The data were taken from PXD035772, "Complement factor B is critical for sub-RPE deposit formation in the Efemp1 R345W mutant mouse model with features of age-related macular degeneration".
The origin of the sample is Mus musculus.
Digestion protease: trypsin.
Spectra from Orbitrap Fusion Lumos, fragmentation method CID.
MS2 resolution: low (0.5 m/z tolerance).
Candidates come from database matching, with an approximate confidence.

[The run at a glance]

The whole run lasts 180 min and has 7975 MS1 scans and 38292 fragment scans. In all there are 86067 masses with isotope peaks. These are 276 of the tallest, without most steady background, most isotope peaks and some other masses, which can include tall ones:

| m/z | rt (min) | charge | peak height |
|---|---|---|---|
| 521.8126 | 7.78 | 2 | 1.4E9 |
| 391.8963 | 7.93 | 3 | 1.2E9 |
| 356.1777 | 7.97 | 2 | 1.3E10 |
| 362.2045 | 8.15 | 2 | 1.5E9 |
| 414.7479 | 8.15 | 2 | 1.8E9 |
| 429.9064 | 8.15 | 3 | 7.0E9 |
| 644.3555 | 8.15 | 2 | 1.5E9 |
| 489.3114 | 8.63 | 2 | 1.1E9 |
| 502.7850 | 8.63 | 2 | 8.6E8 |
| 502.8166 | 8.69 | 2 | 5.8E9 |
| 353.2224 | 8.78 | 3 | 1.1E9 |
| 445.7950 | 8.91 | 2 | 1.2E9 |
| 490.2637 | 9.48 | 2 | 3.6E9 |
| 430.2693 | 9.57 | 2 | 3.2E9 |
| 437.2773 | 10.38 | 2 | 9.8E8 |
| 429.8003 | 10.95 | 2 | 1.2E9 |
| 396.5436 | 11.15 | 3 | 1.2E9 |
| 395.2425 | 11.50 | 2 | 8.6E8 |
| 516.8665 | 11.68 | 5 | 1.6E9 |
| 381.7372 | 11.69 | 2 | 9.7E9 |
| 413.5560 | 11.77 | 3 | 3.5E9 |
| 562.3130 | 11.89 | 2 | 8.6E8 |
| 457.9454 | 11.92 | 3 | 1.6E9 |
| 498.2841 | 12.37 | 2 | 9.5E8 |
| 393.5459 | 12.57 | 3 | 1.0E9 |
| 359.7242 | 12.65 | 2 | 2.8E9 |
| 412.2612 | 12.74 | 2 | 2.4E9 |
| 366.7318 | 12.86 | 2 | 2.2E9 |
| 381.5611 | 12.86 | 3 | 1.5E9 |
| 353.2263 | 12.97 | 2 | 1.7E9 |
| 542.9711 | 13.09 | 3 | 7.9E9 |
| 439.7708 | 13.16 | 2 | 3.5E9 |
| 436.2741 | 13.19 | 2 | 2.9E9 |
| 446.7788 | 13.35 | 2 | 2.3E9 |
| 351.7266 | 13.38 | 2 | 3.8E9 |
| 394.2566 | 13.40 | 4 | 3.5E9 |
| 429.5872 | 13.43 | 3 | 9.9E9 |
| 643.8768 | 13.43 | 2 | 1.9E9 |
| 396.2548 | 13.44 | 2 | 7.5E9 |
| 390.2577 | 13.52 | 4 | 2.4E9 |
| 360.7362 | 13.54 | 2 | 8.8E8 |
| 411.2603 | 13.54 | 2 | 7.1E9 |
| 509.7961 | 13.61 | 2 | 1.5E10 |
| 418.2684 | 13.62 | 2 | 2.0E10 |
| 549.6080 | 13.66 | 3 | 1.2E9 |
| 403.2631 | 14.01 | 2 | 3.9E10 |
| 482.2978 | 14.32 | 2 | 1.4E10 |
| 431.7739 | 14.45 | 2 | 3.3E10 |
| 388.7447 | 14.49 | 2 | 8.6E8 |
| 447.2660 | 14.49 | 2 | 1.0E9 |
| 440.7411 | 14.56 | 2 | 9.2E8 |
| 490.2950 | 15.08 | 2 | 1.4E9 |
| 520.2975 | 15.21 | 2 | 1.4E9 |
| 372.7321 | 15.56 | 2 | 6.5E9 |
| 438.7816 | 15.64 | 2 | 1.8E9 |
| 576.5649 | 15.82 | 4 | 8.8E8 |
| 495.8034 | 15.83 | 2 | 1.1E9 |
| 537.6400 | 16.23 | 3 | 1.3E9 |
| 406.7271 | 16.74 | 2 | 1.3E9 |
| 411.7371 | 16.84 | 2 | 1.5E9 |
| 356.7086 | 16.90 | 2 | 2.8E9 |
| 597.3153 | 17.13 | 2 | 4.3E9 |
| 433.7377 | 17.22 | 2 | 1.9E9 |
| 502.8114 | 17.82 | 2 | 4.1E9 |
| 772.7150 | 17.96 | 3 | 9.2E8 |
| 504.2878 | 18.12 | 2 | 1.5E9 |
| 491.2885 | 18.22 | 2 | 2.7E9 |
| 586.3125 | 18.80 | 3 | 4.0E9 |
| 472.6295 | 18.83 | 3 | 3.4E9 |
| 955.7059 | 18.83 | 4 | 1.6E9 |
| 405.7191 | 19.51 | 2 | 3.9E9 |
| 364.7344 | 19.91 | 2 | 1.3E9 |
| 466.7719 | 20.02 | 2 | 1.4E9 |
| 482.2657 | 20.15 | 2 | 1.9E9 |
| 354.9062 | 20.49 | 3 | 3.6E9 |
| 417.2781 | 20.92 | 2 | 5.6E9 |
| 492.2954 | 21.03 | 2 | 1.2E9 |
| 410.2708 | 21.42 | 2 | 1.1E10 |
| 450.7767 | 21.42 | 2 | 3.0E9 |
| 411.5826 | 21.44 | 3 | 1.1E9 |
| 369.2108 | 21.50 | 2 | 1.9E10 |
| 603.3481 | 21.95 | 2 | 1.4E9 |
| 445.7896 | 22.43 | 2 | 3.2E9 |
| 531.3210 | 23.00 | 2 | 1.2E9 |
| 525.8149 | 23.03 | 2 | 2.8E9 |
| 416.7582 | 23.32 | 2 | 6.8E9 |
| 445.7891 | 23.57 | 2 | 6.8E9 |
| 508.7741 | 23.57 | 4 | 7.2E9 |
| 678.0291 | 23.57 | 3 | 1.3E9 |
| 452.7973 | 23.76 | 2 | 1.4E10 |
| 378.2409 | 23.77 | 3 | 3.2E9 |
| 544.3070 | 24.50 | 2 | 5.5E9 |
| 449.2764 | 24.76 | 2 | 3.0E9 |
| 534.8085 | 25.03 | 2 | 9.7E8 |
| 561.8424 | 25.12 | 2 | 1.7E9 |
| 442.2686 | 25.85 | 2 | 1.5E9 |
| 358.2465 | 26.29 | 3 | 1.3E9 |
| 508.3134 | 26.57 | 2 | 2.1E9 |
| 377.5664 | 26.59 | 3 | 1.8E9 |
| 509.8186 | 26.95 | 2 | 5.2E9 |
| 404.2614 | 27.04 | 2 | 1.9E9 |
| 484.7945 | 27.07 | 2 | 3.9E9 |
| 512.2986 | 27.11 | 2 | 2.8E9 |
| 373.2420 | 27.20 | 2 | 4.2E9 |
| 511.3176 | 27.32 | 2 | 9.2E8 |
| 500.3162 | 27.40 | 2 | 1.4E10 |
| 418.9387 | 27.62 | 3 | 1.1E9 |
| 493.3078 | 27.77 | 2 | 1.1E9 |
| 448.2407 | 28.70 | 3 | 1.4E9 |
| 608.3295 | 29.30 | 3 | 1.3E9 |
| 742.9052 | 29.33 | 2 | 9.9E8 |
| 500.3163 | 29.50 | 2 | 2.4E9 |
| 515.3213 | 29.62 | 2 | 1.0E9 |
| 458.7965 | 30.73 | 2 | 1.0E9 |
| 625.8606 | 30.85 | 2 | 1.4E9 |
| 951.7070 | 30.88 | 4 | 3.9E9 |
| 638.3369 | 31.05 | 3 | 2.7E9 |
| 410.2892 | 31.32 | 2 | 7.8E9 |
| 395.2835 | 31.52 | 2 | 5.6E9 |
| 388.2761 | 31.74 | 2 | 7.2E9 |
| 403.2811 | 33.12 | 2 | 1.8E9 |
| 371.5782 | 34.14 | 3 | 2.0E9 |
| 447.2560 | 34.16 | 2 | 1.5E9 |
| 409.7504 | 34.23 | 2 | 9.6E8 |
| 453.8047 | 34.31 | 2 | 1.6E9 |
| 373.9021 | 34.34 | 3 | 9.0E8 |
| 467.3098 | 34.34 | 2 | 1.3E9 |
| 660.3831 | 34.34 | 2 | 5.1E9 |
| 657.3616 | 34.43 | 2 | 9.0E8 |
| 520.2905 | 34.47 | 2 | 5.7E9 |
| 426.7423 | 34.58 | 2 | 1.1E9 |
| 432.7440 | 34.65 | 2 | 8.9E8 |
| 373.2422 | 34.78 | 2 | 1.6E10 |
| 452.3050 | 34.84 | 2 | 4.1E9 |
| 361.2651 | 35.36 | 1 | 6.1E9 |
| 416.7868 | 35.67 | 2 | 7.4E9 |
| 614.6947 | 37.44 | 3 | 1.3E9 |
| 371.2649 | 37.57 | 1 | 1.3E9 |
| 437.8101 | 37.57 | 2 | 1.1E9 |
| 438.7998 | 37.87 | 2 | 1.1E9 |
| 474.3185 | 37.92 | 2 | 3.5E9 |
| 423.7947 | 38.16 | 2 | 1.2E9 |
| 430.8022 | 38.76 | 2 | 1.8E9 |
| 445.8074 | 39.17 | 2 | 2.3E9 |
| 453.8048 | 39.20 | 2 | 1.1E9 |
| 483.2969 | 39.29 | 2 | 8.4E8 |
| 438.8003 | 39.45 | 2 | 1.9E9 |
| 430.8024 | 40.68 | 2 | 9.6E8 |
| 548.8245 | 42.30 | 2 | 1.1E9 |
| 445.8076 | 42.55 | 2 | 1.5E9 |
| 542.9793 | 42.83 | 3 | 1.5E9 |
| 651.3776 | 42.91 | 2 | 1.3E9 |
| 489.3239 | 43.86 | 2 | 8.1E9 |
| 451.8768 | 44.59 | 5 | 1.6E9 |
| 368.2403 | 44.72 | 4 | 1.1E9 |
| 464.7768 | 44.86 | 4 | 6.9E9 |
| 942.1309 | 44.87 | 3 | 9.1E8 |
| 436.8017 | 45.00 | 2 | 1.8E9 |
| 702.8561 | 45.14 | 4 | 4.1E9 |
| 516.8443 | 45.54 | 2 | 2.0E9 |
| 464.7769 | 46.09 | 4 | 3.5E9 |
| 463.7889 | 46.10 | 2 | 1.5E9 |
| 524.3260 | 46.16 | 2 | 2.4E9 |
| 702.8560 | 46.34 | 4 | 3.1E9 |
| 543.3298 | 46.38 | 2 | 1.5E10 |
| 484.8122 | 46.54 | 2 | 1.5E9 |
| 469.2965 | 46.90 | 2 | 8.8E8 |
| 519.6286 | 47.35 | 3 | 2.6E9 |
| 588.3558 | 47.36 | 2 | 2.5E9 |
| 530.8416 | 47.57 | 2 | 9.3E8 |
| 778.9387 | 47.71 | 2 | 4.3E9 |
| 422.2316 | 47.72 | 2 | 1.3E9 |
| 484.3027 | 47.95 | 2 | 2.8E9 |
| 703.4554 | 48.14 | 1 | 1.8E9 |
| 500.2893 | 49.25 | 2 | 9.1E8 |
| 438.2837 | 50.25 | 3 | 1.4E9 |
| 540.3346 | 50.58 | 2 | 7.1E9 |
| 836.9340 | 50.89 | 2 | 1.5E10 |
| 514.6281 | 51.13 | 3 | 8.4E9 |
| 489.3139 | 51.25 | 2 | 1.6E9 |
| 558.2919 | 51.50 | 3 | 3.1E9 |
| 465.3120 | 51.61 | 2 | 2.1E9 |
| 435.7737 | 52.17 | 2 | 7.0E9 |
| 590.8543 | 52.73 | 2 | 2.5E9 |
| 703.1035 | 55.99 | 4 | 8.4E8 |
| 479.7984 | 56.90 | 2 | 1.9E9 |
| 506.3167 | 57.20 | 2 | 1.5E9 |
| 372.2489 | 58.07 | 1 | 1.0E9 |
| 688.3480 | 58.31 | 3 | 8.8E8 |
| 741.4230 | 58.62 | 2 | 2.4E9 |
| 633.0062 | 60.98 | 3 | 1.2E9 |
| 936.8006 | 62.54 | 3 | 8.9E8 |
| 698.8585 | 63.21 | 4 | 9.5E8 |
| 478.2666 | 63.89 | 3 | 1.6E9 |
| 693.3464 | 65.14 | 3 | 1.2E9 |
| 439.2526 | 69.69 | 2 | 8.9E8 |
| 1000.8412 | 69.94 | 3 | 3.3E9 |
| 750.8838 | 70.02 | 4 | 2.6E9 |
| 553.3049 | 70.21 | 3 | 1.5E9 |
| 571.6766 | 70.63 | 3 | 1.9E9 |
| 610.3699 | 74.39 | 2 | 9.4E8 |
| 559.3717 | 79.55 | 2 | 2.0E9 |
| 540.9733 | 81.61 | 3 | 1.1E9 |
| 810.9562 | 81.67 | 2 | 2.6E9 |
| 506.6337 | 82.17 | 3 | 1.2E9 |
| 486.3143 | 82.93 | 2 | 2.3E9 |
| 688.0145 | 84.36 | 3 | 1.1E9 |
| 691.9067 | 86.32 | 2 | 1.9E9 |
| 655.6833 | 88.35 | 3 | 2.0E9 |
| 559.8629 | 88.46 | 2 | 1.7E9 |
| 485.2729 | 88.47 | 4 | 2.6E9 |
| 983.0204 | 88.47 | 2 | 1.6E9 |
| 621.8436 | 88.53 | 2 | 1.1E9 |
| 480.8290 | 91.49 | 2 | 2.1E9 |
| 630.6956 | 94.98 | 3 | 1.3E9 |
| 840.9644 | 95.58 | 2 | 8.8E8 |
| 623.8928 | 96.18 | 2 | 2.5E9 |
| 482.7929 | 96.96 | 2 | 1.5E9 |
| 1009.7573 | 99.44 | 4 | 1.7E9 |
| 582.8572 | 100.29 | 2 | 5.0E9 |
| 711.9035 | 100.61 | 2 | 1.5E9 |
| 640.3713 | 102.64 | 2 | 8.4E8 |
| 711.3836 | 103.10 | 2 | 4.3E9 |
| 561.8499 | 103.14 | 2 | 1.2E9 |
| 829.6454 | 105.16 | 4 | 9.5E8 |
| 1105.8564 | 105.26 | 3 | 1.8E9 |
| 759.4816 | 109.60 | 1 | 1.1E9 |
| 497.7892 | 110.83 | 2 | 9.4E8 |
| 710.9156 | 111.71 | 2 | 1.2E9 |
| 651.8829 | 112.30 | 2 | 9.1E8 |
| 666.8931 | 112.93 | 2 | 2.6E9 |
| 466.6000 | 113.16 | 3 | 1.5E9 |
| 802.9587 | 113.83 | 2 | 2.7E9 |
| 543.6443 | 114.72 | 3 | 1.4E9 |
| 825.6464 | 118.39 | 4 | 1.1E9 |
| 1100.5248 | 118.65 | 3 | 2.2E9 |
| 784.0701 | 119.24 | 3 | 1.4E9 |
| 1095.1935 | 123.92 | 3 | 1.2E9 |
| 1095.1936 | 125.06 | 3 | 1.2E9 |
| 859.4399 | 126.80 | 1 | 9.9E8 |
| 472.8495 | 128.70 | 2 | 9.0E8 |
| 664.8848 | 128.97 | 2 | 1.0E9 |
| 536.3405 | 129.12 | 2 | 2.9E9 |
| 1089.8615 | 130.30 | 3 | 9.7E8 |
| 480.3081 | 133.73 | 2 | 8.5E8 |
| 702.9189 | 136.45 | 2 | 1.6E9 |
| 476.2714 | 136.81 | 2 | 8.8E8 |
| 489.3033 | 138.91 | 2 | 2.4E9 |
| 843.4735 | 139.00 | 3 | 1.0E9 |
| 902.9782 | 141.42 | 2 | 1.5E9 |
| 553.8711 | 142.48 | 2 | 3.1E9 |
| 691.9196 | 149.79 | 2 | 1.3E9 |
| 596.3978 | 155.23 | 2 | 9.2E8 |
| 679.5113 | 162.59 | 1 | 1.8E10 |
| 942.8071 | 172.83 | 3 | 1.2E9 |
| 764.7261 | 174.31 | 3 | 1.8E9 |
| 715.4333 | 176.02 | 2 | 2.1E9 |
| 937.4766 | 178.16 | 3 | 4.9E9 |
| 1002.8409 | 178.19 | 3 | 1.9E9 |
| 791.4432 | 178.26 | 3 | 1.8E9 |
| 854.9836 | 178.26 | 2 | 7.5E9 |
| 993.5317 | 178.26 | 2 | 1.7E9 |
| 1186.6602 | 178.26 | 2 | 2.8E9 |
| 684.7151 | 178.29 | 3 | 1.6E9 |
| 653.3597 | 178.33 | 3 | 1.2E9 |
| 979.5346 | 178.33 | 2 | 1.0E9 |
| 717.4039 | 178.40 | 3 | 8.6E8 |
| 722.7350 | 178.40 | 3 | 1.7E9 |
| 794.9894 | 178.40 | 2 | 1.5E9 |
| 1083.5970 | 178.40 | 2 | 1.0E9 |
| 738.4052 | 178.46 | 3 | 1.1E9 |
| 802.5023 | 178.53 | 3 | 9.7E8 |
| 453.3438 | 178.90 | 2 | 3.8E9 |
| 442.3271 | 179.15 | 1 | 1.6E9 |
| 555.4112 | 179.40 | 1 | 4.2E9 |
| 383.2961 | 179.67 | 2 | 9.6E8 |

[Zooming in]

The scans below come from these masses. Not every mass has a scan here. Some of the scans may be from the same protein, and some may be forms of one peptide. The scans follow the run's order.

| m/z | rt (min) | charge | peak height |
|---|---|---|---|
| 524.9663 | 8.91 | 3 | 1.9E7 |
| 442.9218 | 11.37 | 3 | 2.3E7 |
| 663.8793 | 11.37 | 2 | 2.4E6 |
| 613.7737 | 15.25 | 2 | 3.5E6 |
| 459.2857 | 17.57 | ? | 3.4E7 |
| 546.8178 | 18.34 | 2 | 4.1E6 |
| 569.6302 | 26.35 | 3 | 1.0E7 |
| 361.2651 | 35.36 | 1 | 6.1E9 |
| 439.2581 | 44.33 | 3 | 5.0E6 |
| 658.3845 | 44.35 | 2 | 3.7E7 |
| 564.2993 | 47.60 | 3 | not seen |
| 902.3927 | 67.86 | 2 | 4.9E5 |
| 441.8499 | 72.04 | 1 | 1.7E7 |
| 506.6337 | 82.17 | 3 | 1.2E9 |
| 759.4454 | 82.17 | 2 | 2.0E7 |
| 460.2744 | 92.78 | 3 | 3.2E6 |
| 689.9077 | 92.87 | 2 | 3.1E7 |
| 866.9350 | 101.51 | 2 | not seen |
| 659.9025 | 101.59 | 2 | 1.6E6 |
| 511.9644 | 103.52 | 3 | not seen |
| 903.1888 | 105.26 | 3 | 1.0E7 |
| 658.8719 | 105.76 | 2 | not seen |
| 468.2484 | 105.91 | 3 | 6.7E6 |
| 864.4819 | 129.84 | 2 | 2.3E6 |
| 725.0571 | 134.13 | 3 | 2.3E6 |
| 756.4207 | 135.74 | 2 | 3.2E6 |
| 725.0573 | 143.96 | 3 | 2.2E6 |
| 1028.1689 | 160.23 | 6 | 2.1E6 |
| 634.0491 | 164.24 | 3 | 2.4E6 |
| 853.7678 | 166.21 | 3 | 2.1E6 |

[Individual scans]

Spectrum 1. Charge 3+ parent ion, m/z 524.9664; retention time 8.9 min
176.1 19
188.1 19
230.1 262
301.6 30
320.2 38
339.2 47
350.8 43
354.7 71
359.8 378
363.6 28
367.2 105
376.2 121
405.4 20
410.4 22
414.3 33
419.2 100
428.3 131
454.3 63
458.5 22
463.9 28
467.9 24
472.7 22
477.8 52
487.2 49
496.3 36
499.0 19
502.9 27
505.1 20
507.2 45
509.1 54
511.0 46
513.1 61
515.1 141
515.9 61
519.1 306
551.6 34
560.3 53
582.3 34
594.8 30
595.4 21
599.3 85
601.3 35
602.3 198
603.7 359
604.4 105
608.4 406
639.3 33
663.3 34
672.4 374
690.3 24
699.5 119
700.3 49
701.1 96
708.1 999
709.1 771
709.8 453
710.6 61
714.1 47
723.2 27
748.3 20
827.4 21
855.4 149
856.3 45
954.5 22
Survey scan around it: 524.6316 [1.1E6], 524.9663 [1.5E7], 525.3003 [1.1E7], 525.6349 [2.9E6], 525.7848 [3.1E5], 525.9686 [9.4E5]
Likeliest peptide: [+229.1629]-HSQGSEVSRK[+229.1629]
Confidence: 0.99
Other contenders: none close
Source protein: Myomesin-1 (Myom1, Q62234)
Fragment annotation:
| m/z | ion |
|---|---|
| 339.2 | a1 |
| 359.8 | y4^2+ |
| 367.2 | b1 |
| 376.2 | y1 |
| 419.2 | b6-H2O^2+ |
| 428.3 | b6^2+ |
| 454.3 | b2 |
| 467.9 | y6^2+ |
| 477.8 | b7^2+ |
| 496.3 | y7^2+ |
| 519.1 | precursor-H2O^3+ |
| 560.3 | y8^2+ |
| 582.3 | b3 |
| 599.3 | b9^2+ |
| 602.3 | y3-NH3 |
| 603.7 | y9^2+ |
| 639.3 | b4 |
| 855.4 | b6 |
| 856.3 | b6 M+1 |
| 954.5 | b7 |

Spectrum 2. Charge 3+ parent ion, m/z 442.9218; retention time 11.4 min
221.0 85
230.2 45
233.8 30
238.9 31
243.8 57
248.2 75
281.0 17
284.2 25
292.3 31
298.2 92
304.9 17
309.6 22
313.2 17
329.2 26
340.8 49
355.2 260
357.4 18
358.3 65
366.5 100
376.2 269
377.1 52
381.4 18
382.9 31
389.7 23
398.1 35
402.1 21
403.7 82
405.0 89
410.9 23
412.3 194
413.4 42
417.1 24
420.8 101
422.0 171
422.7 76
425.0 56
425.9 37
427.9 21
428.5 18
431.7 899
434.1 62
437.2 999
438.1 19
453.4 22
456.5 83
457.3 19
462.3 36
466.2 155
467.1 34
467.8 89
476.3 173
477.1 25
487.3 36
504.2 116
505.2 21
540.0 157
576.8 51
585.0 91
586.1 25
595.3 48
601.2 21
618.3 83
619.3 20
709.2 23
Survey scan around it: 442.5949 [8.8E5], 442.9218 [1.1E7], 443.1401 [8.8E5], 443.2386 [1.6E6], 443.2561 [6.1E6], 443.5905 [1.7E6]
Likeliest peptide: [+229.1629]-VHENNQK[+229.1629]
Confidence: 0.99
Other contenders: none close
Source protein: TBC1 domain family member 4 (Tbc1d4, Q8BYJ6)
Fragment annotation:
| m/z | ion |
|---|---|
| 298.2 | b3^2+ |
| 329.2 | b1 |
| 355.2 | b4^2+ |
| 366.5 | y4^2+ |
| 376.2 | y1 |
| 377.1 | y1 M+1 |
| 412.3 | b5^2+ |
| 431.7 | y5^2+ |
| 437.2 | precursor-H2O^3+ |
| 466.2 | b2 |
| 467.1 | b2 M+1 |
| 476.3 | b6^2+ |
| 504.2 | y2 |
| 505.2 | y2 M+1 |
| 595.3 | b3 |
| 618.3 | y3 |
| 619.3 | y3 M+1 |
| 709.2 | b4 |

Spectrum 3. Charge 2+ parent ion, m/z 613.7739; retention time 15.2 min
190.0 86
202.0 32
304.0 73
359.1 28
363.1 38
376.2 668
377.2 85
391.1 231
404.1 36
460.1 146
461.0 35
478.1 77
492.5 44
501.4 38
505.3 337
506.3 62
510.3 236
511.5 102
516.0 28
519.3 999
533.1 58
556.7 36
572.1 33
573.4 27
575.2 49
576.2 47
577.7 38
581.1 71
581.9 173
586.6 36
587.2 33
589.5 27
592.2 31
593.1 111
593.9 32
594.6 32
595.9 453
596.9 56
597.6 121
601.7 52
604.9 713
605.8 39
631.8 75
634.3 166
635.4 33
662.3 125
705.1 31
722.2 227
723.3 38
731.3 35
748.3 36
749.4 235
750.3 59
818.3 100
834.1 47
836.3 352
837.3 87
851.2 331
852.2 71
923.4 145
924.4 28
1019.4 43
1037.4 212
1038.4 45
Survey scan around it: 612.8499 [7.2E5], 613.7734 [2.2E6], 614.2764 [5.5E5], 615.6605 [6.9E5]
Likeliest peptide: [+42.0106]-M[+15.9949]NSSDEEK[+229.1629]
Confidence: 0.99
Other contenders: none close
Source protein: Shootin-1 (Shtn1, Q8K2Q9)
Fragment annotation:
| m/z | ion |
|---|---|
| 190.0 | b1 |
| 304.0 | b2 |
| 363.1 | a3 |
| 376.2 | y1 |
| 377.2 | y1 M+1 |
| 391.1 | b3 |
| 460.1 | b4-H2O |
| 478.1 | b4 |
| 505.3 | y2 |
| 506.3 | y2 M+1 |
| 510.3 | y7-H2O^2+ |
| 519.3 | y7^2+ |
| 593.1 | b5 |
| 593.9 | b5 M+1 |
| 604.9 | precursor-H2O^2+ |
| 634.3 | y3 |
| 635.4 | y3 M+1 |
| 705.1 | b6-NH3 |
| 722.2 | b6 |
| 723.3 | b6 M+1 |
| 731.3 | y4-H2O |
| 749.4 | y4 |
| 750.3 | y4 M+1 |
| 818.3 | y5-H2O |
| 834.1 | b7-NH3 |
| 836.3 | y5 |
| 837.3 | y5 M+1 |
| 851.2 | b7 |
| 852.2 | b7 M+1 |
| 923.4 | y6 |
| 924.4 | y6 M+1 |
| 1019.4 | y7-H2O |
| 1037.4 | y7 |
| 1038.4 | y7 M+1 |

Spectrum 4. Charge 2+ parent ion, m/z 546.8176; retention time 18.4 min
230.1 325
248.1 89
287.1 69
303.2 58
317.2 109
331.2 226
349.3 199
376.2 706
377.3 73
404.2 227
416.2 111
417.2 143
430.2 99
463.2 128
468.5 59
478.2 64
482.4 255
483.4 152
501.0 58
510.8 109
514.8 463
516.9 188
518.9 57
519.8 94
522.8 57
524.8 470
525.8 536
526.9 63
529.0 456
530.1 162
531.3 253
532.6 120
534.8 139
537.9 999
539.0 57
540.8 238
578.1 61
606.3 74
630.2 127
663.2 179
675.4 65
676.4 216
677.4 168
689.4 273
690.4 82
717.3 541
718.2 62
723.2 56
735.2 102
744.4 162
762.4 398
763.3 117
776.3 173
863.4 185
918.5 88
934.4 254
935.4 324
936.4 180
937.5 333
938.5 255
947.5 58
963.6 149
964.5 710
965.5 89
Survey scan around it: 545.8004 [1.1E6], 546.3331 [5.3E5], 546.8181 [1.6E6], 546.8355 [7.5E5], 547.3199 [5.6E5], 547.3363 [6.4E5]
Likeliest peptide: [+229.1629]-SLVM[+15.9949]ELR
Confidence: 0.60
Other contenders: none close
Source protein: Dynein, axonemal, heavy chain 10 (Dnah10, D3YYQ8), if the peptide is right
Fragment annotation:
| m/z | ion |
|---|---|
| 317.2 | b1 |
| 417.2 | y3 |
| 430.2 | b2 |
| 537.9 | precursor-H2O^2+ |
| 663.2 | y5 |
| 676.4 | b4 |
| 776.3 | y6 |
| 918.5 | b6 |

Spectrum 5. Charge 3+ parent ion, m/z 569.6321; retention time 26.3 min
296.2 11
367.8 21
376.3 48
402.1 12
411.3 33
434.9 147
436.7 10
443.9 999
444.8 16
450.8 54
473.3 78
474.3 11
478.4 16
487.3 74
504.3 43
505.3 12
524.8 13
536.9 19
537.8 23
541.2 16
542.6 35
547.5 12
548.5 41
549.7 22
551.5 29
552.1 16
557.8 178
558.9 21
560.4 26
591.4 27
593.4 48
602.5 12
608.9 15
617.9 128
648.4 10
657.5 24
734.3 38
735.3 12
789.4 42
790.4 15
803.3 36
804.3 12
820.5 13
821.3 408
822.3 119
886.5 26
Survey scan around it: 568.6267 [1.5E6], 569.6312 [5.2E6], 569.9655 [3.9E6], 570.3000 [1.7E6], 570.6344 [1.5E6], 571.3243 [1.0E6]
Likeliest peptide: [+229.1629]-GGM[+15.9949]N[+0.9840]GASPPTSQK[+229.1629]
Confidence: 0.95
Other contenders: none close
Source protein: Myomesin-1 (Myom1, Q62234)
Fragment annotation:
| m/z | ion |
|---|---|
| 367.8 | b6^2+ |
| 376.3 | y1 |
| 411.3 | b7^2+ |
| 434.9 | y6-H2O^2+ |
| 443.9 | y6^2+ |
| 450.8 | b8-H2O^2+ |
| 473.3 | b3-H2O |
| 474.3 | b3-H2O M+1 |
| 504.3 | y2 |
| 505.3 | y2 M+1 |
| 549.7 | b10-H2O^2+ |
| 551.5 | y9^2+ |
| 591.4 | y3 |
| 593.4 | b11-H2O^2+ |
| 657.5 | b12-H2O^2+ |
| 734.3 | b6 |
| 735.3 | b6 M+1 |
| 789.4 | y5 |
| 790.4 | y5 M+1 |
| 803.3 | b7-H2O |
| 821.3 | b7 |
| 822.3 | b7 M+1 |
| 886.5 | y6 |

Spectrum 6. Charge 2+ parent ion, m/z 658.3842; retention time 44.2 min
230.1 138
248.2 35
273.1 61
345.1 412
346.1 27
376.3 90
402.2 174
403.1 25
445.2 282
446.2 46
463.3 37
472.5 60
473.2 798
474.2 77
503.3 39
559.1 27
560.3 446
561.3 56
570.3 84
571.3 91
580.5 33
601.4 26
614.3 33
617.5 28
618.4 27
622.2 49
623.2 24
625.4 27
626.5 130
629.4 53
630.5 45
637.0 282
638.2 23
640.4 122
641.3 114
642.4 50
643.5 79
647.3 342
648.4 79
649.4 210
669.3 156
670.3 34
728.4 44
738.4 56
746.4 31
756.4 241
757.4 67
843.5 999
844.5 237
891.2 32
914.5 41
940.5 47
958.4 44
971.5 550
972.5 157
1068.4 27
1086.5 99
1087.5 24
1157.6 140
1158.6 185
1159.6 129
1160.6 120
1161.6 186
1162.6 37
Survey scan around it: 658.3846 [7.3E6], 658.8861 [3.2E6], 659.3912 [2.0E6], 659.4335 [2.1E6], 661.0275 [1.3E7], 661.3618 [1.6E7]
Likeliest peptide: [+229.1629]-N[+0.9840]GAPVSPSK[+229.1629]
Confidence: 0.99
Other contenders: none close
Source protein: Myomesin-1 (Myom1, Q62234)
Fragment annotation:
| m/z | ion |
|---|---|
| 345.1 | b1 |
| 376.3 | y1 |
| 402.2 | b2 |
| 403.1 | b2 M+1 |
| 445.2 | a3 |
| 463.3 | y2 |
| 473.2 | b3 |
| 474.2 | b3 M+1 |
| 560.3 | y3 |
| 561.3 | y3 M+1 |
| 570.3 | b4 |
| 647.3 | y4 |
| 648.4 | y4 M+1 |
| 649.4 | precursor-H2O^2+ |
| 669.3 | b5 |
| 670.3 | b5 M+1 |
| 738.4 | b6-H2O |
| 746.4 | y5 |
| 756.4 | b6 |
| 757.4 | b6 M+1 |
| 843.5 | y6 |
| 844.5 | y6 M+1 |
| 914.5 | y7 |
| 940.5 | b8 |
| 971.5 | y8 |
| 972.5 | y8 M+1 |

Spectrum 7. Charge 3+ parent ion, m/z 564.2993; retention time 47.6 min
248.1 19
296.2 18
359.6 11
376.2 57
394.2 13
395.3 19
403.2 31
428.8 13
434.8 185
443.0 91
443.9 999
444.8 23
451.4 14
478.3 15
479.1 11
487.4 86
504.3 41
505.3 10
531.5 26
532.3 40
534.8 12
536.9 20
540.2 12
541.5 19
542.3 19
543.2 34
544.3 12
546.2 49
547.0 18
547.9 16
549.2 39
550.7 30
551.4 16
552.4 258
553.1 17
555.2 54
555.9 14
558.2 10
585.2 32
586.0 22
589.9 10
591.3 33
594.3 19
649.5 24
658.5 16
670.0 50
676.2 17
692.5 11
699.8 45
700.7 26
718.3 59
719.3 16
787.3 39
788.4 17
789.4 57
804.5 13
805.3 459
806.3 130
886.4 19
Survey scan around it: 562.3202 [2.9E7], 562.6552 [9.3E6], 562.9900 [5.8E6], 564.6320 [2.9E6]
Against scan 5, this peptide measures about 16.00 Da lighter. The peaks in common include scan 5's y1, y2, y3, y5 and y6^2+. Shifted by that mass, divided by the ion's charge: that scan's b6 to 718.3, b7 to 805.3, b7^2+ to 403.2.
Likeliest peptide: [+229.1629]-GGMN[+0.9840]GASPPTSQK[+229.1629]
Confidence: 0.90
Other contenders: none close
Source protein: Myomesin-1 (Myom1, Q62234)
Fragment annotation:
| m/z | ion |
|---|---|
| 376.2 | y1 |
| 403.2 | b7^2+ |
| 434.8 | y6-H2O^2+ |
| 443.0 | b8-H2O^2+ |
| 443.9 | y6^2+ |
| 487.4 | y7^2+ |
| 504.3 | y2 |
| 505.3 | y2 M+1 |
| 550.7 | b10^2+ |
| 585.2 | b11-H2O^2+ |
| 591.3 | y3 |
| 649.5 | b12-H2O^2+ |
| 718.3 | b6 |
| 719.3 | b6 M+1 |
| 787.3 | b7-H2O |
| 788.4 | b7-H2O M+1 |
| 789.4 | y5 |
| 805.3 | b7 |
| 806.3 | b7 M+1 |

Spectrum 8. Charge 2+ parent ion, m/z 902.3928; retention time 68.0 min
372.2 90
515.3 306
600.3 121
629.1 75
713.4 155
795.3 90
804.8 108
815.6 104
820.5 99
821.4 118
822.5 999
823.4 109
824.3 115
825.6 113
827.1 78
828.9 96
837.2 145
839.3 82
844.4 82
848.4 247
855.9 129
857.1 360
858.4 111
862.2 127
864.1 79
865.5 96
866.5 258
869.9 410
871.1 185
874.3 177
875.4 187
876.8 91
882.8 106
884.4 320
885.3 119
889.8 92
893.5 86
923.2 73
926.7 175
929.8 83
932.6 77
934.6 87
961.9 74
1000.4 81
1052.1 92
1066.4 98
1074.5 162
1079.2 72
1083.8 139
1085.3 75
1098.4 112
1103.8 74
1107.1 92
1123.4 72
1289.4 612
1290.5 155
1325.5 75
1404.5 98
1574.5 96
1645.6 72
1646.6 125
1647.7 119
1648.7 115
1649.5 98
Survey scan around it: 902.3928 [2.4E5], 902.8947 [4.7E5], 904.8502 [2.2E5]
Likeliest peptide: [+229.1629]-GLDSQGC[+57.0215]FC[+57.0215]AGC[+57.0215]SR
Confidence: 0.90
Other contenders: none close
Source protein: Pleckstrin homology domain-containing family M member 1 (Plekhm1, Q7TSI1)
Fragment annotation:
| m/z | ion |
|---|---|
| 372.2 | a2 |
| 515.3 | b3 |
| 713.4 | b5-NH3 |
| 839.3 | y7-H2O |
| 857.1 | y7 |
| 893.5 | precursor-H2O^2+ |
| 1074.5 | y9 |
| 1289.4 | y11 |
| 1290.5 | y11 M+1 |
| 1325.5 | b10 |
| 1404.5 | y12 |

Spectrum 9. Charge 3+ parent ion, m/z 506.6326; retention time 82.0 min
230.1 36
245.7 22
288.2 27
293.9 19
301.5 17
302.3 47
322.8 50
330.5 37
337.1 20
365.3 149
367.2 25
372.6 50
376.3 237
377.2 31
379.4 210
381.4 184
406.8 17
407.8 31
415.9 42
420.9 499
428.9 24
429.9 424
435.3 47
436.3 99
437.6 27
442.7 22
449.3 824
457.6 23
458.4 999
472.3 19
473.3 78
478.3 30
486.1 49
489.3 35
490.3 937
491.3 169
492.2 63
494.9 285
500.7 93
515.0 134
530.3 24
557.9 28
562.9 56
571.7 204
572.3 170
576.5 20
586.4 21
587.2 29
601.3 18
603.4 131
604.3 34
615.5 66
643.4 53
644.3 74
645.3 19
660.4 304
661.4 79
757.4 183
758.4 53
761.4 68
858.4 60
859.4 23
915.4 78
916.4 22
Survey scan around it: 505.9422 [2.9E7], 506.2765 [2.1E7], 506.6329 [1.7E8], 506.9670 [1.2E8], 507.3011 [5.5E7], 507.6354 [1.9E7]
Likeliest peptide: [+229.1629]-HYGGLTGLNK[+229.1629]
Confidence: 0.99
Other contenders: none close
Source protein: Phosphoglycerate mutase 2 (Pgam2, O70250) (or a close relative)
Fragment annotation:
| m/z | ion |
|---|---|
| 245.7 | y2^2+ |
| 367.2 | b1 |
| 376.3 | y1 |
| 377.2 | y1 M+1 |
| 379.4 | b5^2+ |
| 381.4 | y5^2+ |
| 420.9 | b6-H2O^2+ |
| 429.9 | b6^2+ |
| 449.3 | b7-H2O^2+ |
| 458.4 | b7^2+ |
| 472.3 | y2-H2O |
| 473.3 | y2-NH3 |
| 490.3 | y2 |
| 491.3 | y2 M+1 |
| 494.9 | y8^2+ |
| 500.7 | precursor-H2O^3+ |
| 515.0 | b8^2+ |
| 530.3 | b2 |
| 571.7 | b9^2+ |
| 576.5 | y9^2+ |
| 586.4 | y3-NH3 |
| 587.2 | b3 |
| 603.4 | y3 |
| 604.3 | y3 M+1 |
| 643.4 | y4-NH3 |
| 644.3 | b4 |
| 645.3 | b4 M+1 |
| 660.4 | y4 |
| 661.4 | y4 M+1 |
| 757.4 | b5 |
| 758.4 | b5 M+1 |
| 761.4 | y5 |
| 858.4 | b6 |
| 859.4 | b6 M+1 |
| 915.4 | b7 |
| 916.4 | b7 M+1 |

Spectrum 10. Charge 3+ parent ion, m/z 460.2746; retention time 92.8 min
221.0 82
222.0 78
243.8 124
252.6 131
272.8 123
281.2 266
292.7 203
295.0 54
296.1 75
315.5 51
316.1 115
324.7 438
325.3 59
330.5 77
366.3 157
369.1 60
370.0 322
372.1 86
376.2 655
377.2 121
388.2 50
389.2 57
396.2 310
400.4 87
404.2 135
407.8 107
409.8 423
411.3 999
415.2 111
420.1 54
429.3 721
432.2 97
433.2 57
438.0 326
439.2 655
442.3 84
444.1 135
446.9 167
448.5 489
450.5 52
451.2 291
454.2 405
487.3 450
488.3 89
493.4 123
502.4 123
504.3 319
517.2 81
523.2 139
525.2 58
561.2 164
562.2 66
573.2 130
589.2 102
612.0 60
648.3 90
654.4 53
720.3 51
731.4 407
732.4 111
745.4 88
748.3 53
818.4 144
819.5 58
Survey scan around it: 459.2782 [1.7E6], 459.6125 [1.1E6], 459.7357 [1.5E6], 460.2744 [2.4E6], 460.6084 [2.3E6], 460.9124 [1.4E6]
Likeliest peptide: [+229.1629]-ASVPFSGQK[+229.1629]
Confidence: 0.99
Other contenders: none close
Source protein: Xaa-Pro dipeptidase (Pepd, Q11136)
Fragment annotation:
| m/z | ion |
|---|---|
| 252.6 | y2^2+ |
| 281.2 | y3^2+ |
| 292.7 | b4^2+ |
| 324.7 | y4^2+ |
| 366.3 | b5^2+ |
| 376.2 | y1 |
| 377.2 | y1 M+1 |
| 388.2 | b2 |
| 389.2 | y5-H2O^2+ |
| 409.8 | b6^2+ |
| 429.3 | b7-H2O^2+ |
| 446.9 | y6^2+ |
| 454.2 | precursor-H2O^3+ |
| 487.3 | b3 |
| 488.3 | b3 M+1 |
| 493.4 | b8-H2O^2+ |
| 502.4 | b8^2+ |
| 504.3 | y2 |
| 561.2 | y3 |
| 562.2 | y3 M+1 |
| 648.3 | y4 |
| 731.4 | b5 |
| 732.4 | b5 M+1 |
| 818.4 | b6 |
| 819.5 | b6 M+1 |

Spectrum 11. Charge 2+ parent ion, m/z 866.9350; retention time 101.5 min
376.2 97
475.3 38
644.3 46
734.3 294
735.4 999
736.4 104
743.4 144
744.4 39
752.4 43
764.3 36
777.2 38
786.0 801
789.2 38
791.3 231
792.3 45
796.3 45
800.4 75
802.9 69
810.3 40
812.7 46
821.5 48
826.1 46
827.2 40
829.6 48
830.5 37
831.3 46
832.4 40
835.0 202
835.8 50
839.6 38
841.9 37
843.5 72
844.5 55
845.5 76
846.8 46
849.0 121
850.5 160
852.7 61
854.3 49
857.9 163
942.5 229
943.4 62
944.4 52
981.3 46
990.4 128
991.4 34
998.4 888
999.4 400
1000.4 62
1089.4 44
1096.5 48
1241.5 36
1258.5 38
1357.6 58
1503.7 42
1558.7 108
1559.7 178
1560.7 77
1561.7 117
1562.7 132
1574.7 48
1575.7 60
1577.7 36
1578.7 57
Likeliest peptide: [+229.1629]-DFC[+57.0215]GSSDPYVK[+229.1629]
Confidence: 0.98
Other contenders: none close
Source protein: Synaptotagmin-6 (Syt6, Q9R0N8)
Fragment annotation:
| m/z | ion |
|---|---|
| 376.2 | y1 |
| 475.3 | y2 |
| 735.4 | y4 |
| 736.4 | y4 M+1 |
| 796.3 | b5 |
| 850.5 | y5 |
| 857.9 | precursor-H2O^2+ |
| 998.4 | b7 |
| 999.4 | b7 M+1 |
| 1258.5 | b9 |
| 1357.6 | b10 |

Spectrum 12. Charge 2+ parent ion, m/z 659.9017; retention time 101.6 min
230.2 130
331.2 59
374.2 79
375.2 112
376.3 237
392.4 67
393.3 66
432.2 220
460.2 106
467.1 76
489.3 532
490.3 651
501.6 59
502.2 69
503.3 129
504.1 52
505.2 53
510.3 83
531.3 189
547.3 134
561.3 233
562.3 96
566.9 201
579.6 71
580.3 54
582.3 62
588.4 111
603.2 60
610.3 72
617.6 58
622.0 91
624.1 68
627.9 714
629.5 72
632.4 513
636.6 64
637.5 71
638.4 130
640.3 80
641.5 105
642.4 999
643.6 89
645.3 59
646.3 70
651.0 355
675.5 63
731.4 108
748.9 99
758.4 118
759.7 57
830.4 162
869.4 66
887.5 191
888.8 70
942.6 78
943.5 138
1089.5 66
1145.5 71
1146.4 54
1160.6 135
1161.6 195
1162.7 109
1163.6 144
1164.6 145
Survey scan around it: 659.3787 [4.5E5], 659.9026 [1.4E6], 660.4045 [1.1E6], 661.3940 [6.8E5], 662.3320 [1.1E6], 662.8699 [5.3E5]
Likeliest peptide: [+229.1629]-SDEVAVLK[+229.1629]
Confidence: 0.95
Other contenders: none close
Source protein: Cyclin-H (Ccnh, Q61458)
Fragment annotation:
| m/z | ion |
|---|---|
| 376.3 | y1 |
| 432.2 | b2 |
| 489.3 | y2 |
| 561.3 | b3 |
| 562.3 | b3 M+1 |
| 588.4 | y3 |
| 642.4 | b4-H2O or y4-NH3 |
| 651.0 | precursor-H2O^2+ |
| 731.4 | b5 |
| 758.4 | y5 |
| 830.4 | b6 |
| 887.5 | y6 |
| 943.5 | b7 |

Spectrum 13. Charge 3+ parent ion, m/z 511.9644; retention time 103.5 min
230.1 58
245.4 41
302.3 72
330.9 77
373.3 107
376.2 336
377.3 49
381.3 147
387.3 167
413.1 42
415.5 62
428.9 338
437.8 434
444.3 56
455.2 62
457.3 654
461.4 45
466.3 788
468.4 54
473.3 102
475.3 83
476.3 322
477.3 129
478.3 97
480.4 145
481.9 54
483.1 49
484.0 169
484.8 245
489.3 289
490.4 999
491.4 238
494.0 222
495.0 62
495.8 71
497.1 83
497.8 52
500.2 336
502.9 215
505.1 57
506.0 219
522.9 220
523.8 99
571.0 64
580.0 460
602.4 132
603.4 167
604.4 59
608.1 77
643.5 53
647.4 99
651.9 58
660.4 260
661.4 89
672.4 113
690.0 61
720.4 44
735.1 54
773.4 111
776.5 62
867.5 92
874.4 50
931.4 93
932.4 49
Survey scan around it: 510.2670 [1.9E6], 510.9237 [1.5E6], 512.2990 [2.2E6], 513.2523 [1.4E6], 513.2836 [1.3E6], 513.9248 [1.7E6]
Likeliest peptide: not identified

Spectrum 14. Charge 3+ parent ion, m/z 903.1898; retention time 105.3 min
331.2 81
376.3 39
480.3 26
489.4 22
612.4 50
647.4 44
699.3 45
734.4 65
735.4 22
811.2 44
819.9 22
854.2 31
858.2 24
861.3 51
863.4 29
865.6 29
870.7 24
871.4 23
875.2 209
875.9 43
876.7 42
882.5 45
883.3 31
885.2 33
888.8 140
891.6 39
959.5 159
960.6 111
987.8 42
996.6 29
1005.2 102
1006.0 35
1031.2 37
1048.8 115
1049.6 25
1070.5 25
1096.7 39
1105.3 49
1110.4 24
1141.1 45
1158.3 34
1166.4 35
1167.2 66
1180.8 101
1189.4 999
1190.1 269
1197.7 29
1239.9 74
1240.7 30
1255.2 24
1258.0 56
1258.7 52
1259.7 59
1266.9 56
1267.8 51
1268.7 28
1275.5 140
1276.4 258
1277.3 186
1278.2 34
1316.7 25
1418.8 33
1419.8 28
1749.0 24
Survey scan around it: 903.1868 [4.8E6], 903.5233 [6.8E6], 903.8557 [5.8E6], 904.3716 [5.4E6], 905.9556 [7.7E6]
Likeliest peptide: [+229.1629]-TPALSPQRPLTTQQPQSGTLK[+229.1629]
Confidence: 0.99
Other contenders: none close
Source protein: Synapsin-2 (Syn2, Q64332)
Fragment annotation:
| m/z | ion |
|---|---|
| 331.2 | b1 |
| 376.3 | y1 |
| 480.3 | y7^2+ |
| 489.4 | y2 |
| 612.4 | b4 |
| 647.4 | y4 |
| 699.3 | b5 |
| 734.4 | y5 |
| 735.4 | y5 M+1 |
| 811.2 | b13^2+ |
| 875.2 | b14^2+ |
| 959.5 | y7 |
| 960.6 | y7 M+1 |
| 987.8 | b16^2+ |
| 1005.2 | y16^2+ |
| 1031.2 | b17^2+ |
| 1048.8 | y17^2+ |
| 1070.5 | y8-NH3 |
| 1105.3 | y18^2+ |
| 1189.4 | y20^2+ |
| 1197.7 | y9-H2O |
| 1316.7 | y10 |
| 1749.0 | b14 |

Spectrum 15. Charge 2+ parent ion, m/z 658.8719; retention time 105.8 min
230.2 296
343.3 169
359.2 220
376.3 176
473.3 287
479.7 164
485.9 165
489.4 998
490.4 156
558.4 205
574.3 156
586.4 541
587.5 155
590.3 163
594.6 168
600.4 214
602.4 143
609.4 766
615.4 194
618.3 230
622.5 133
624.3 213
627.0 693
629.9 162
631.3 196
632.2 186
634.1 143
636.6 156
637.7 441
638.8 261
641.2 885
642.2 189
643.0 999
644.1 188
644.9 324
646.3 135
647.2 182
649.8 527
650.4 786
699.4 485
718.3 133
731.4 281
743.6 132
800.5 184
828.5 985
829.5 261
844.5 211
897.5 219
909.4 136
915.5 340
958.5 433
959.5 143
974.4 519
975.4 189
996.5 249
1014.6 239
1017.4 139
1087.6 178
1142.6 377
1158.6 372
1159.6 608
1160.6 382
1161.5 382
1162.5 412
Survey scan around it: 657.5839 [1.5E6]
Likeliest peptide: [+229.1629]-ENLLESVQR
Confidence: 0.99
Other contenders: none close
Source protein: Nuclear distribution protein nudE homolog 1 (Nde1, Q9CZA6)
Fragment annotation:
| m/z | ion |
|---|---|
| 359.2 | b1 |
| 473.3 | b2 |
| 479.7 | y8^2+ |
| 489.4 | y4 |
| 490.4 | y4 M+1 |
| 558.4 | a3 |
| 586.4 | b3 |
| 587.5 | b3 M+1 |
| 600.4 | y5-H2O |
| 618.3 | y5 |
| 649.8 | precursor-H2O^2+ |
| 699.4 | b4 |
| 731.4 | y6 |
| 800.5 | a5 |
| 828.5 | b5 |
| 829.5 | b5 M+1 |
| 844.5 | y7 |
| 897.5 | b6-H2O |
| 915.5 | b6 |
| 958.5 | y8 |
| 959.5 | y8 M+1 |
| 996.5 | b7-H2O |
| 1014.6 | b7 |
| 1142.6 | b8 |

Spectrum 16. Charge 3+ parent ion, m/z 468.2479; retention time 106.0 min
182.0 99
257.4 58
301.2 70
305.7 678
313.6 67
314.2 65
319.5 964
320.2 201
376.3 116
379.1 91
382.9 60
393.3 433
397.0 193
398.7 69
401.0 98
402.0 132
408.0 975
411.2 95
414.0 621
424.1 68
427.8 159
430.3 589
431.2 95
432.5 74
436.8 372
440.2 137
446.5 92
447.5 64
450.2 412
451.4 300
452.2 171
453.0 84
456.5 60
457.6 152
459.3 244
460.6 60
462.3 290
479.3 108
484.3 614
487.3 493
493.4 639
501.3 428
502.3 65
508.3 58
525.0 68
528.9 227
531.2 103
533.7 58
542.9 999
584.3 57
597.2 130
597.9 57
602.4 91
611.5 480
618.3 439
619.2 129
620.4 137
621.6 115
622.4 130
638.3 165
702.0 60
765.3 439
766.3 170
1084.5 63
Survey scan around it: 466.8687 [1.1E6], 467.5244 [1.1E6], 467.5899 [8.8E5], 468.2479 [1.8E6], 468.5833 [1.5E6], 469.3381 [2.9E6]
Likeliest peptide: [+229.1629]-AEAHFSLVHY
Confidence: 0.99
Other contenders: none close
Source protein: Myosin-4 (Myh4, Q5SX39) (or a close relative)
Fragment annotation:
| m/z | ion |
|---|---|
| 182.0 | y1 |
| 320.2 | b4^2+ |
| 393.3 | b5^2+ |
| 408.0 | b9^3+ |
| 427.8 | b6-H2O^2+ |
| 430.3 | b2 |
| 431.2 | b2 M+1 |
| 436.8 | b6^2+ |
| 452.2 | y7^2+ |
| 462.3 | precursor-H2O^3+ |
| 487.3 | y8^2+ |
| 493.4 | b7^2+ |
| 501.3 | b3 |
| 502.3 | b3 M+1 |
| 531.2 | y4 |
| 533.7 | b8-H2O^2+ |
| 542.9 | b8^2+ |
| 602.4 | b9-H2O^2+ |
| 611.5 | b9^2+ |
| 618.3 | y5 |
| 619.2 | y5 M+1 |
| 620.4 | b4-H2O |
| 638.3 | b4 |
| 765.3 | y6 |
| 766.3 | y6 M+1 |
| 1084.5 | b8 |

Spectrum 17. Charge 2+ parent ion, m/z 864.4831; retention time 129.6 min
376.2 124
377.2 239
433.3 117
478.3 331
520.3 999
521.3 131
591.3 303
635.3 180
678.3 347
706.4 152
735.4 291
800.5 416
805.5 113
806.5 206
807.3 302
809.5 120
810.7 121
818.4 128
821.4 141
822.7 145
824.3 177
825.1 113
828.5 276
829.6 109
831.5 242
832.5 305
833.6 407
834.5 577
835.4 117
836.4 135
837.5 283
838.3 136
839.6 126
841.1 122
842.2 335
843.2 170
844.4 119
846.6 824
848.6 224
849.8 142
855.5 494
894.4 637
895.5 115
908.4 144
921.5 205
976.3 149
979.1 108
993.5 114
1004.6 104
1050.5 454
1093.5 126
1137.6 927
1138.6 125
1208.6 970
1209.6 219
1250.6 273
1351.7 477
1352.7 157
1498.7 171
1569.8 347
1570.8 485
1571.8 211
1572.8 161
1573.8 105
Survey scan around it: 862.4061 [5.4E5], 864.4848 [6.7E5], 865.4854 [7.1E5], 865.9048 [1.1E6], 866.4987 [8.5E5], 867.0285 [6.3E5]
Likeliest peptide: [+229.1629]-FTISGVSTADSGK[+229.1629]
Confidence: 0.99
Other contenders: none close
Source protein: Myomesin-1 (Myom1, Q62234)
Fragment annotation:
| m/z | ion |
|---|---|
| 376.2 | y1 |
| 377.2 | b1 |
| 433.3 | y2 |
| 478.3 | b2 |
| 520.3 | y3 |
| 521.3 | y3 M+1 |
| 591.3 | b3 |
| 635.3 | y4 |
| 678.3 | b4 |
| 706.4 | y5 |
| 735.4 | b5 |
| 806.5 | a6 |
| 807.3 | y6 |
| 834.5 | b6 |
| 835.4 | b6 M+1 |
| 855.5 | precursor-H2O^2+ |
| 894.4 | y7 |
| 895.5 | y7 M+1 |
| 921.5 | b7 |
| 993.5 | y8 |
| 1004.6 | b8-H2O |
| 1050.5 | y9 |
| 1093.5 | b9 |
| 1137.6 | y10 |
| 1138.6 | y10 M+1 |
| 1208.6 | b10 |
| 1209.6 | b10 M+1 |
| 1250.6 | y11 |
| 1351.7 | y12 |
| 1352.7 | b12 |

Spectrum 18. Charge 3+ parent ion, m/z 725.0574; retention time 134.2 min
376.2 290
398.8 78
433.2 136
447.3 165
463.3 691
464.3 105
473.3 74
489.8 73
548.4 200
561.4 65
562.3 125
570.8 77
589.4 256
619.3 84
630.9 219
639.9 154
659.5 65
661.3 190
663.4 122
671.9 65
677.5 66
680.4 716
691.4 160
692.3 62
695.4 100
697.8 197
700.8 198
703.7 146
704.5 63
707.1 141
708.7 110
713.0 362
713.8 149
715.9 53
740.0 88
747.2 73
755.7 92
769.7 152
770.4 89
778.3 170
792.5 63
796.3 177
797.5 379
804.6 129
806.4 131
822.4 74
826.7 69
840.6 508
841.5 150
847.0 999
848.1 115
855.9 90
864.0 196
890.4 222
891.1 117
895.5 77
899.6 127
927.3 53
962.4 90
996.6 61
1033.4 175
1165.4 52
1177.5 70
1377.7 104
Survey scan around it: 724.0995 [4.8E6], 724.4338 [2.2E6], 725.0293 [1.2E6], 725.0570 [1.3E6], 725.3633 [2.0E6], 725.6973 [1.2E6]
Likeliest peptide: unidentified

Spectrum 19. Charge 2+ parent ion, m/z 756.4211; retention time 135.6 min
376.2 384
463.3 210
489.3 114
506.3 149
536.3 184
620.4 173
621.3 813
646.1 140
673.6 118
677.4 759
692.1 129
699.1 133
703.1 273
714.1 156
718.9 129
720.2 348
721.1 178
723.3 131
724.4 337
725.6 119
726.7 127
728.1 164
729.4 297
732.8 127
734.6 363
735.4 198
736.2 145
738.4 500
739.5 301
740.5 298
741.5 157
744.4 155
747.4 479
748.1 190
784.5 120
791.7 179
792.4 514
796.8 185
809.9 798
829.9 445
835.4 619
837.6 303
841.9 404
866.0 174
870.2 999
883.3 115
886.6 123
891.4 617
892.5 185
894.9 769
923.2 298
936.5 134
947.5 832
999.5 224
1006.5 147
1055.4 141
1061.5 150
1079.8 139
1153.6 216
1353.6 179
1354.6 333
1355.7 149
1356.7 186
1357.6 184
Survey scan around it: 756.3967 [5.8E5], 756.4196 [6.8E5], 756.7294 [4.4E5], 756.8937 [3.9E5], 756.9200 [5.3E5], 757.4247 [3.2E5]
Likeliest peptide: [+229.1629]-EFDVDTLSK[+229.1629]
Confidence: 0.99
Other contenders: none close
Source protein: Cortactin-binding protein 2 (Cttnbp2, B9EJA2)
Fragment annotation:
| m/z | ion |
|---|---|
| 376.2 | y1 |
| 463.3 | y2 |
| 506.3 | b2 |
| 621.3 | b3 |
| 677.4 | y4 |
| 720.2 | b4 |
| 721.1 | b4 M+1 |
| 747.4 | precursor-H2O^2+ |
| 792.4 | y5 |
| 835.4 | b5 |
| 891.4 | y6 |
| 892.5 | y6 M+1 |
| 936.5 | b6 |
| 1006.5 | y7 |
| 1153.6 | y8 |

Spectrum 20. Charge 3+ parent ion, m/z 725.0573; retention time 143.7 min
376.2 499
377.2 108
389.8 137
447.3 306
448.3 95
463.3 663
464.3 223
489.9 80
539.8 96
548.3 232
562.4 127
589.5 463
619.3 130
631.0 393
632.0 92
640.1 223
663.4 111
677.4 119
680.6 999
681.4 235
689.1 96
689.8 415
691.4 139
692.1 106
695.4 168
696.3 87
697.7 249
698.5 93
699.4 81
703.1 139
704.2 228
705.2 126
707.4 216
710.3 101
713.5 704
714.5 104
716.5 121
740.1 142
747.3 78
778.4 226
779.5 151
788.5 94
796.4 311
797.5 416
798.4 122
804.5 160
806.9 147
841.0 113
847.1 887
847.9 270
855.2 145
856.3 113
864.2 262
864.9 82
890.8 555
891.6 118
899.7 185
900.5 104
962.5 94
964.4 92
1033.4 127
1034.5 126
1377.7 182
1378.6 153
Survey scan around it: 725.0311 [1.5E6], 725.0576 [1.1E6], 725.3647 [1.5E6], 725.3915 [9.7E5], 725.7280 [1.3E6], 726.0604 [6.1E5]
Likeliest peptide: [+229.1629]-STGGAP[+15.9949]TFNVTVTM[+15.9949]TAK[+229.1629]
Confidence: 0.50
Other contenders: none close
Source protein: Profilin-1 (Pfn1, P62962), if the peptide is right
Fragment annotation:
| m/z | ion |
|---|---|
| 376.2 | y1 |
| 377.2 | y1 M+1 |
| 447.3 | y2 |
| 448.3 | y2 M+1 |
| 548.3 | y3 |
| 589.5 | b10^2+ |
| 631.0 | b11-H2O^2+ |
| 640.1 | b11^2+ |
| 677.4 | y4-H2O |
| 680.6 | b12-H2O^2+ |
| 689.8 | b12^2+ |
| 695.4 | y4 |
| 696.3 | y4 M+1 |
| 740.1 | b13^2+ |
| 778.4 | y5-H2O |
| 796.4 | y5 |
| 804.5 | b14-H2O^2+ |
| 864.2 | b15^2+ |
| 899.7 | b16^2+ |
| 964.4 | b8 |
| 1377.7 | b12 |
| 1378.6 | b12 M+1 |

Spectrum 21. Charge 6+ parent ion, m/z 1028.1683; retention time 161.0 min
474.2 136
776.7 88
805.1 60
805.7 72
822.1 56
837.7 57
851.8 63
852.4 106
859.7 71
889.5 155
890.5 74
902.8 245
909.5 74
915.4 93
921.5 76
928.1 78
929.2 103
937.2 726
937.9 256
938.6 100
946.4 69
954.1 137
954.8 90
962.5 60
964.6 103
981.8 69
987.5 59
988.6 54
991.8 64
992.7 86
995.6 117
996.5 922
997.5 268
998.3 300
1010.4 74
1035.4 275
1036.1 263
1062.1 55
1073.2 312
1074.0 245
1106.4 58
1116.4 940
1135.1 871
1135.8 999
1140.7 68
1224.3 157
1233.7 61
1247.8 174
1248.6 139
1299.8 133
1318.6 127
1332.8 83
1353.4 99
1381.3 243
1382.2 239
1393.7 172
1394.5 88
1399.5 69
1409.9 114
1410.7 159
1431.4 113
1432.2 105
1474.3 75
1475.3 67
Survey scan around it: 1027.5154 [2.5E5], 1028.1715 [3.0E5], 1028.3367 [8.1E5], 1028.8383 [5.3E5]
Likeliest peptide: not identified

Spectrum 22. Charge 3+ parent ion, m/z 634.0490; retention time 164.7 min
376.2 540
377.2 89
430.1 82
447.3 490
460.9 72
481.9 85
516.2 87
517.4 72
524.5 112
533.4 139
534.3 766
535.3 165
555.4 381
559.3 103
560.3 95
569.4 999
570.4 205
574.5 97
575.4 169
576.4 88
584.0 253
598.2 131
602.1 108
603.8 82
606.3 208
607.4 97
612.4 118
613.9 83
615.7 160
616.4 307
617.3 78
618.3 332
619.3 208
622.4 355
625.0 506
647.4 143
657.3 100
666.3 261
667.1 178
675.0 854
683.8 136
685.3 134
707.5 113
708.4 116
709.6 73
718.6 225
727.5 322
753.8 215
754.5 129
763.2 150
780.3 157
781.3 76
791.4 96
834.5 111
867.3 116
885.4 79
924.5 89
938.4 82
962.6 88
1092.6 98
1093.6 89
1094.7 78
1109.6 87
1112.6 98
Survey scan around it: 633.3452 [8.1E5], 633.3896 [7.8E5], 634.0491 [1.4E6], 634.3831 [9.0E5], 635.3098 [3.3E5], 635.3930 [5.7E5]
Likeliest peptide: [+229.1629]-LLLPPAQM[+15.9949]GSLSAK[+229.1629]
Confidence: 0.99
Other contenders: none close
Source protein: Neural cell adhesion molecule L1-like protein (Chl1, P70232)
Fragment annotation:
| m/z | ion |
|---|---|
| 376.2 | y1 |
| 377.2 | y1 M+1 |
| 447.3 | y2 |
| 460.9 | y7-H2O^2+ |
| 481.9 | b7^2+ |
| 534.3 | y3 |
| 535.3 | y3 M+1 |
| 555.4 | b8^2+ |
| 569.4 | b3 or y9^2+ |
| 584.0 | b9^2+ |
| 618.3 | y10^2+ or b10-H2O^2+ |
| 647.4 | y4 |
| 666.3 | y11^2+ or b4 |
| 675.0 | b11-H2O^2+ |
| 683.8 | b11^2+ |
| 727.5 | b12^2+ |
| 763.2 | b13^2+ |
| 791.4 | y6 |
| 834.5 | b6 |
| 962.6 | b7 |
| 1109.6 | b8 |

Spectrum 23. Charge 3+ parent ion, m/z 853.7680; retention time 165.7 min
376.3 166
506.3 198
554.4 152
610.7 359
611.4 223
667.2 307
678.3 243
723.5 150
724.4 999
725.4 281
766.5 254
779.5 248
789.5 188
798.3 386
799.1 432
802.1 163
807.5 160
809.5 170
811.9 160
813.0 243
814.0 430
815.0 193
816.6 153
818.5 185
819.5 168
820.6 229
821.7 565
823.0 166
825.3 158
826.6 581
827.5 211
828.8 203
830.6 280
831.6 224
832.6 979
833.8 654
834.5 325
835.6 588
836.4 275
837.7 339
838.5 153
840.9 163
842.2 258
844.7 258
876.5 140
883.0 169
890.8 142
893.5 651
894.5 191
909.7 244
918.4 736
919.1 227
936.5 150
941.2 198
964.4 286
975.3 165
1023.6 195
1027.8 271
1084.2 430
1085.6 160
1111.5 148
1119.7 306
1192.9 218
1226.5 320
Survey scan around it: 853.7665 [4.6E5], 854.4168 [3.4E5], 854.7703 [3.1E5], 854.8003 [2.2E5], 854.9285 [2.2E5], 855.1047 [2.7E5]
Likeliest peptide: [+229.1629]-M[+15.9949]HPLPGTQLLDM[+15.9949]AGGTGDIAFR
Confidence: 0.99
Other contenders: none close
Source protein: 2-methoxy-6-polyprenyl-1,4-benzoquinol methylase, mitochondrial (Coq5, Q9CXI0)
Fragment annotation:
| m/z | ion |
|---|---|
| 506.3 | y4 |
| 554.4 | b8^2+ |
| 678.3 | y6 |
| 724.4 | b4 |
| 725.4 | b4 M+1 |
| 779.5 | y7 |
| 789.5 | b12-H2O^2+ |
| 798.3 | b12^2+ |
| 836.4 | y8 |
| 893.5 | y9 |
| 894.5 | y9 M+1 |
| 918.4 | y18^2+ |
| 964.4 | y10 |
| 975.3 | y19^2+ |
| 1023.6 | y20^2+ |
| 1027.8 | b18^2+ |
| 1084.2 | b19^2+ |
| 1111.5 | y11 |
| 1119.7 | b20^2+ |
| 1226.5 | y12 |

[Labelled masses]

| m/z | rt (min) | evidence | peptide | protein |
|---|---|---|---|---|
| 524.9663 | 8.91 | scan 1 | [+229.1629]-HSQGSEVSRK[+229.1629] | Myom1 |
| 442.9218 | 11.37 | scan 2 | [+229.1629]-VHENNQK[+229.1629] | Tbc1d4 |
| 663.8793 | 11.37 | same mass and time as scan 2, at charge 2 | [+229.1629]-VHENNQK[+229.1629] | Tbc1d4 |
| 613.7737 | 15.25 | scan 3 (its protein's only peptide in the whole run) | [+42.0106]-M[+15.9949]NSSDEEK[+229.1629] | Shtn1 (rests on one peptide) |
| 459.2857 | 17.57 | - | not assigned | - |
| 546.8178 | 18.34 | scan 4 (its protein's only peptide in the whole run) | [+229.1629]-SLVM[+15.9949]ELR (uncertain) | Dnah10, if the peptide is right (rests on one peptide) |
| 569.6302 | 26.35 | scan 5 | [+229.1629]-GGM[+15.9949]N[+0.9840]GASPPTSQK[+229.1629] | Myom1 |
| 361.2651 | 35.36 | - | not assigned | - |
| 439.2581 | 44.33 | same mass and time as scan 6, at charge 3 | [+229.1629]-N[+0.9840]GAPVSPSK[+229.1629] | Myom1 |
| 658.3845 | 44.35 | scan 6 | [+229.1629]-N[+0.9840]GAPVSPSK[+229.1629] | Myom1 |
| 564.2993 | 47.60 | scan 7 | [+229.1629]-GGMN[+0.9840]GASPPTSQK[+229.1629] | Myom1 |
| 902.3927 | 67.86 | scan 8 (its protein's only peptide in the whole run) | [+229.1629]-GLDSQGC[+57.0215]FC[+57.0215]AGC[+57.0215]SR | Plekhm1 (rests on one peptide) |
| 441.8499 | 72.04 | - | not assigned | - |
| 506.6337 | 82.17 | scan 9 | [+229.1629]-HYGGLTGLNK[+229.1629] | Pgam2 (or a close relative) |
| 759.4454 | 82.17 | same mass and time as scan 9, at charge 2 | [+229.1629]-HYGGLTGLNK[+229.1629] | Pgam2 (or a close relative) |
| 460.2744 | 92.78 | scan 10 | [+229.1629]-ASVPFSGQK[+229.1629] | Pepd |
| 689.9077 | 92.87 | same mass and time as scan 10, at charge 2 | [+229.1629]-ASVPFSGQK[+229.1629] | Pepd |
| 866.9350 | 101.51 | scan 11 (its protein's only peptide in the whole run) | [+229.1629]-DFC[+57.0215]GSSDPYVK[+229.1629] | Syt6 (rests on one peptide) |
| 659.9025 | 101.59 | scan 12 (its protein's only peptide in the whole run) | [+229.1629]-SDEVAVLK[+229.1629] | Ccnh (rests on one peptide) |
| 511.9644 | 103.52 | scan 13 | not assigned | - |
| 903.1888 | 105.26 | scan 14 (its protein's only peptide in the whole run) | [+229.1629]-TPALSPQRPLTTQQPQSGTLK[+229.1629] | Syn2 (rests on one peptide) |
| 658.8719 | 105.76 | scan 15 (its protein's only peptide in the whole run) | [+229.1629]-ENLLESVQR | Nde1 (rests on one peptide) |
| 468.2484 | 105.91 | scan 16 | [+229.1629]-AEAHFSLVHY | Myh4 (or a close relative) |
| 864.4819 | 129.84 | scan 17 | [+229.1629]-FTISGVSTADSGK[+229.1629] | Myom1 |
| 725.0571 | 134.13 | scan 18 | not assigned | - |
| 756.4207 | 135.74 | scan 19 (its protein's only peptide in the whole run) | [+229.1629]-EFDVDTLSK[+229.1629] | Cttnbp2 (rests on one peptide) |
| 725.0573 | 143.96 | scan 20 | [+229.1629]-STGGAP[+15.9949]TFNVTVTM[+15.9949]TAK[+229.1629] (uncertain) | Pfn1, if the peptide is right |
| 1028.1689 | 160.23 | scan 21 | not assigned | - |
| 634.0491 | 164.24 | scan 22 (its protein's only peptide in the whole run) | [+229.1629]-LLLPPAQM[+15.9949]GSLSAK[+229.1629] | Chl1 (rests on one peptide) |
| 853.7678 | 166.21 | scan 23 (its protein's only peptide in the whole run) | [+229.1629]-M[+15.9949]HPLPGTQLLDM[+15.9949]AGGTGDIAFR | Coq5 (rests on one peptide) |

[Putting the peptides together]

- Scans 1, 5, 6, 7 and 17: 4 peptides of Myomesin-1 (Myom1, Q62234). These scans cover residues 87-96, 426-434, 839-851 and 1613-1625 of its 1667 residues.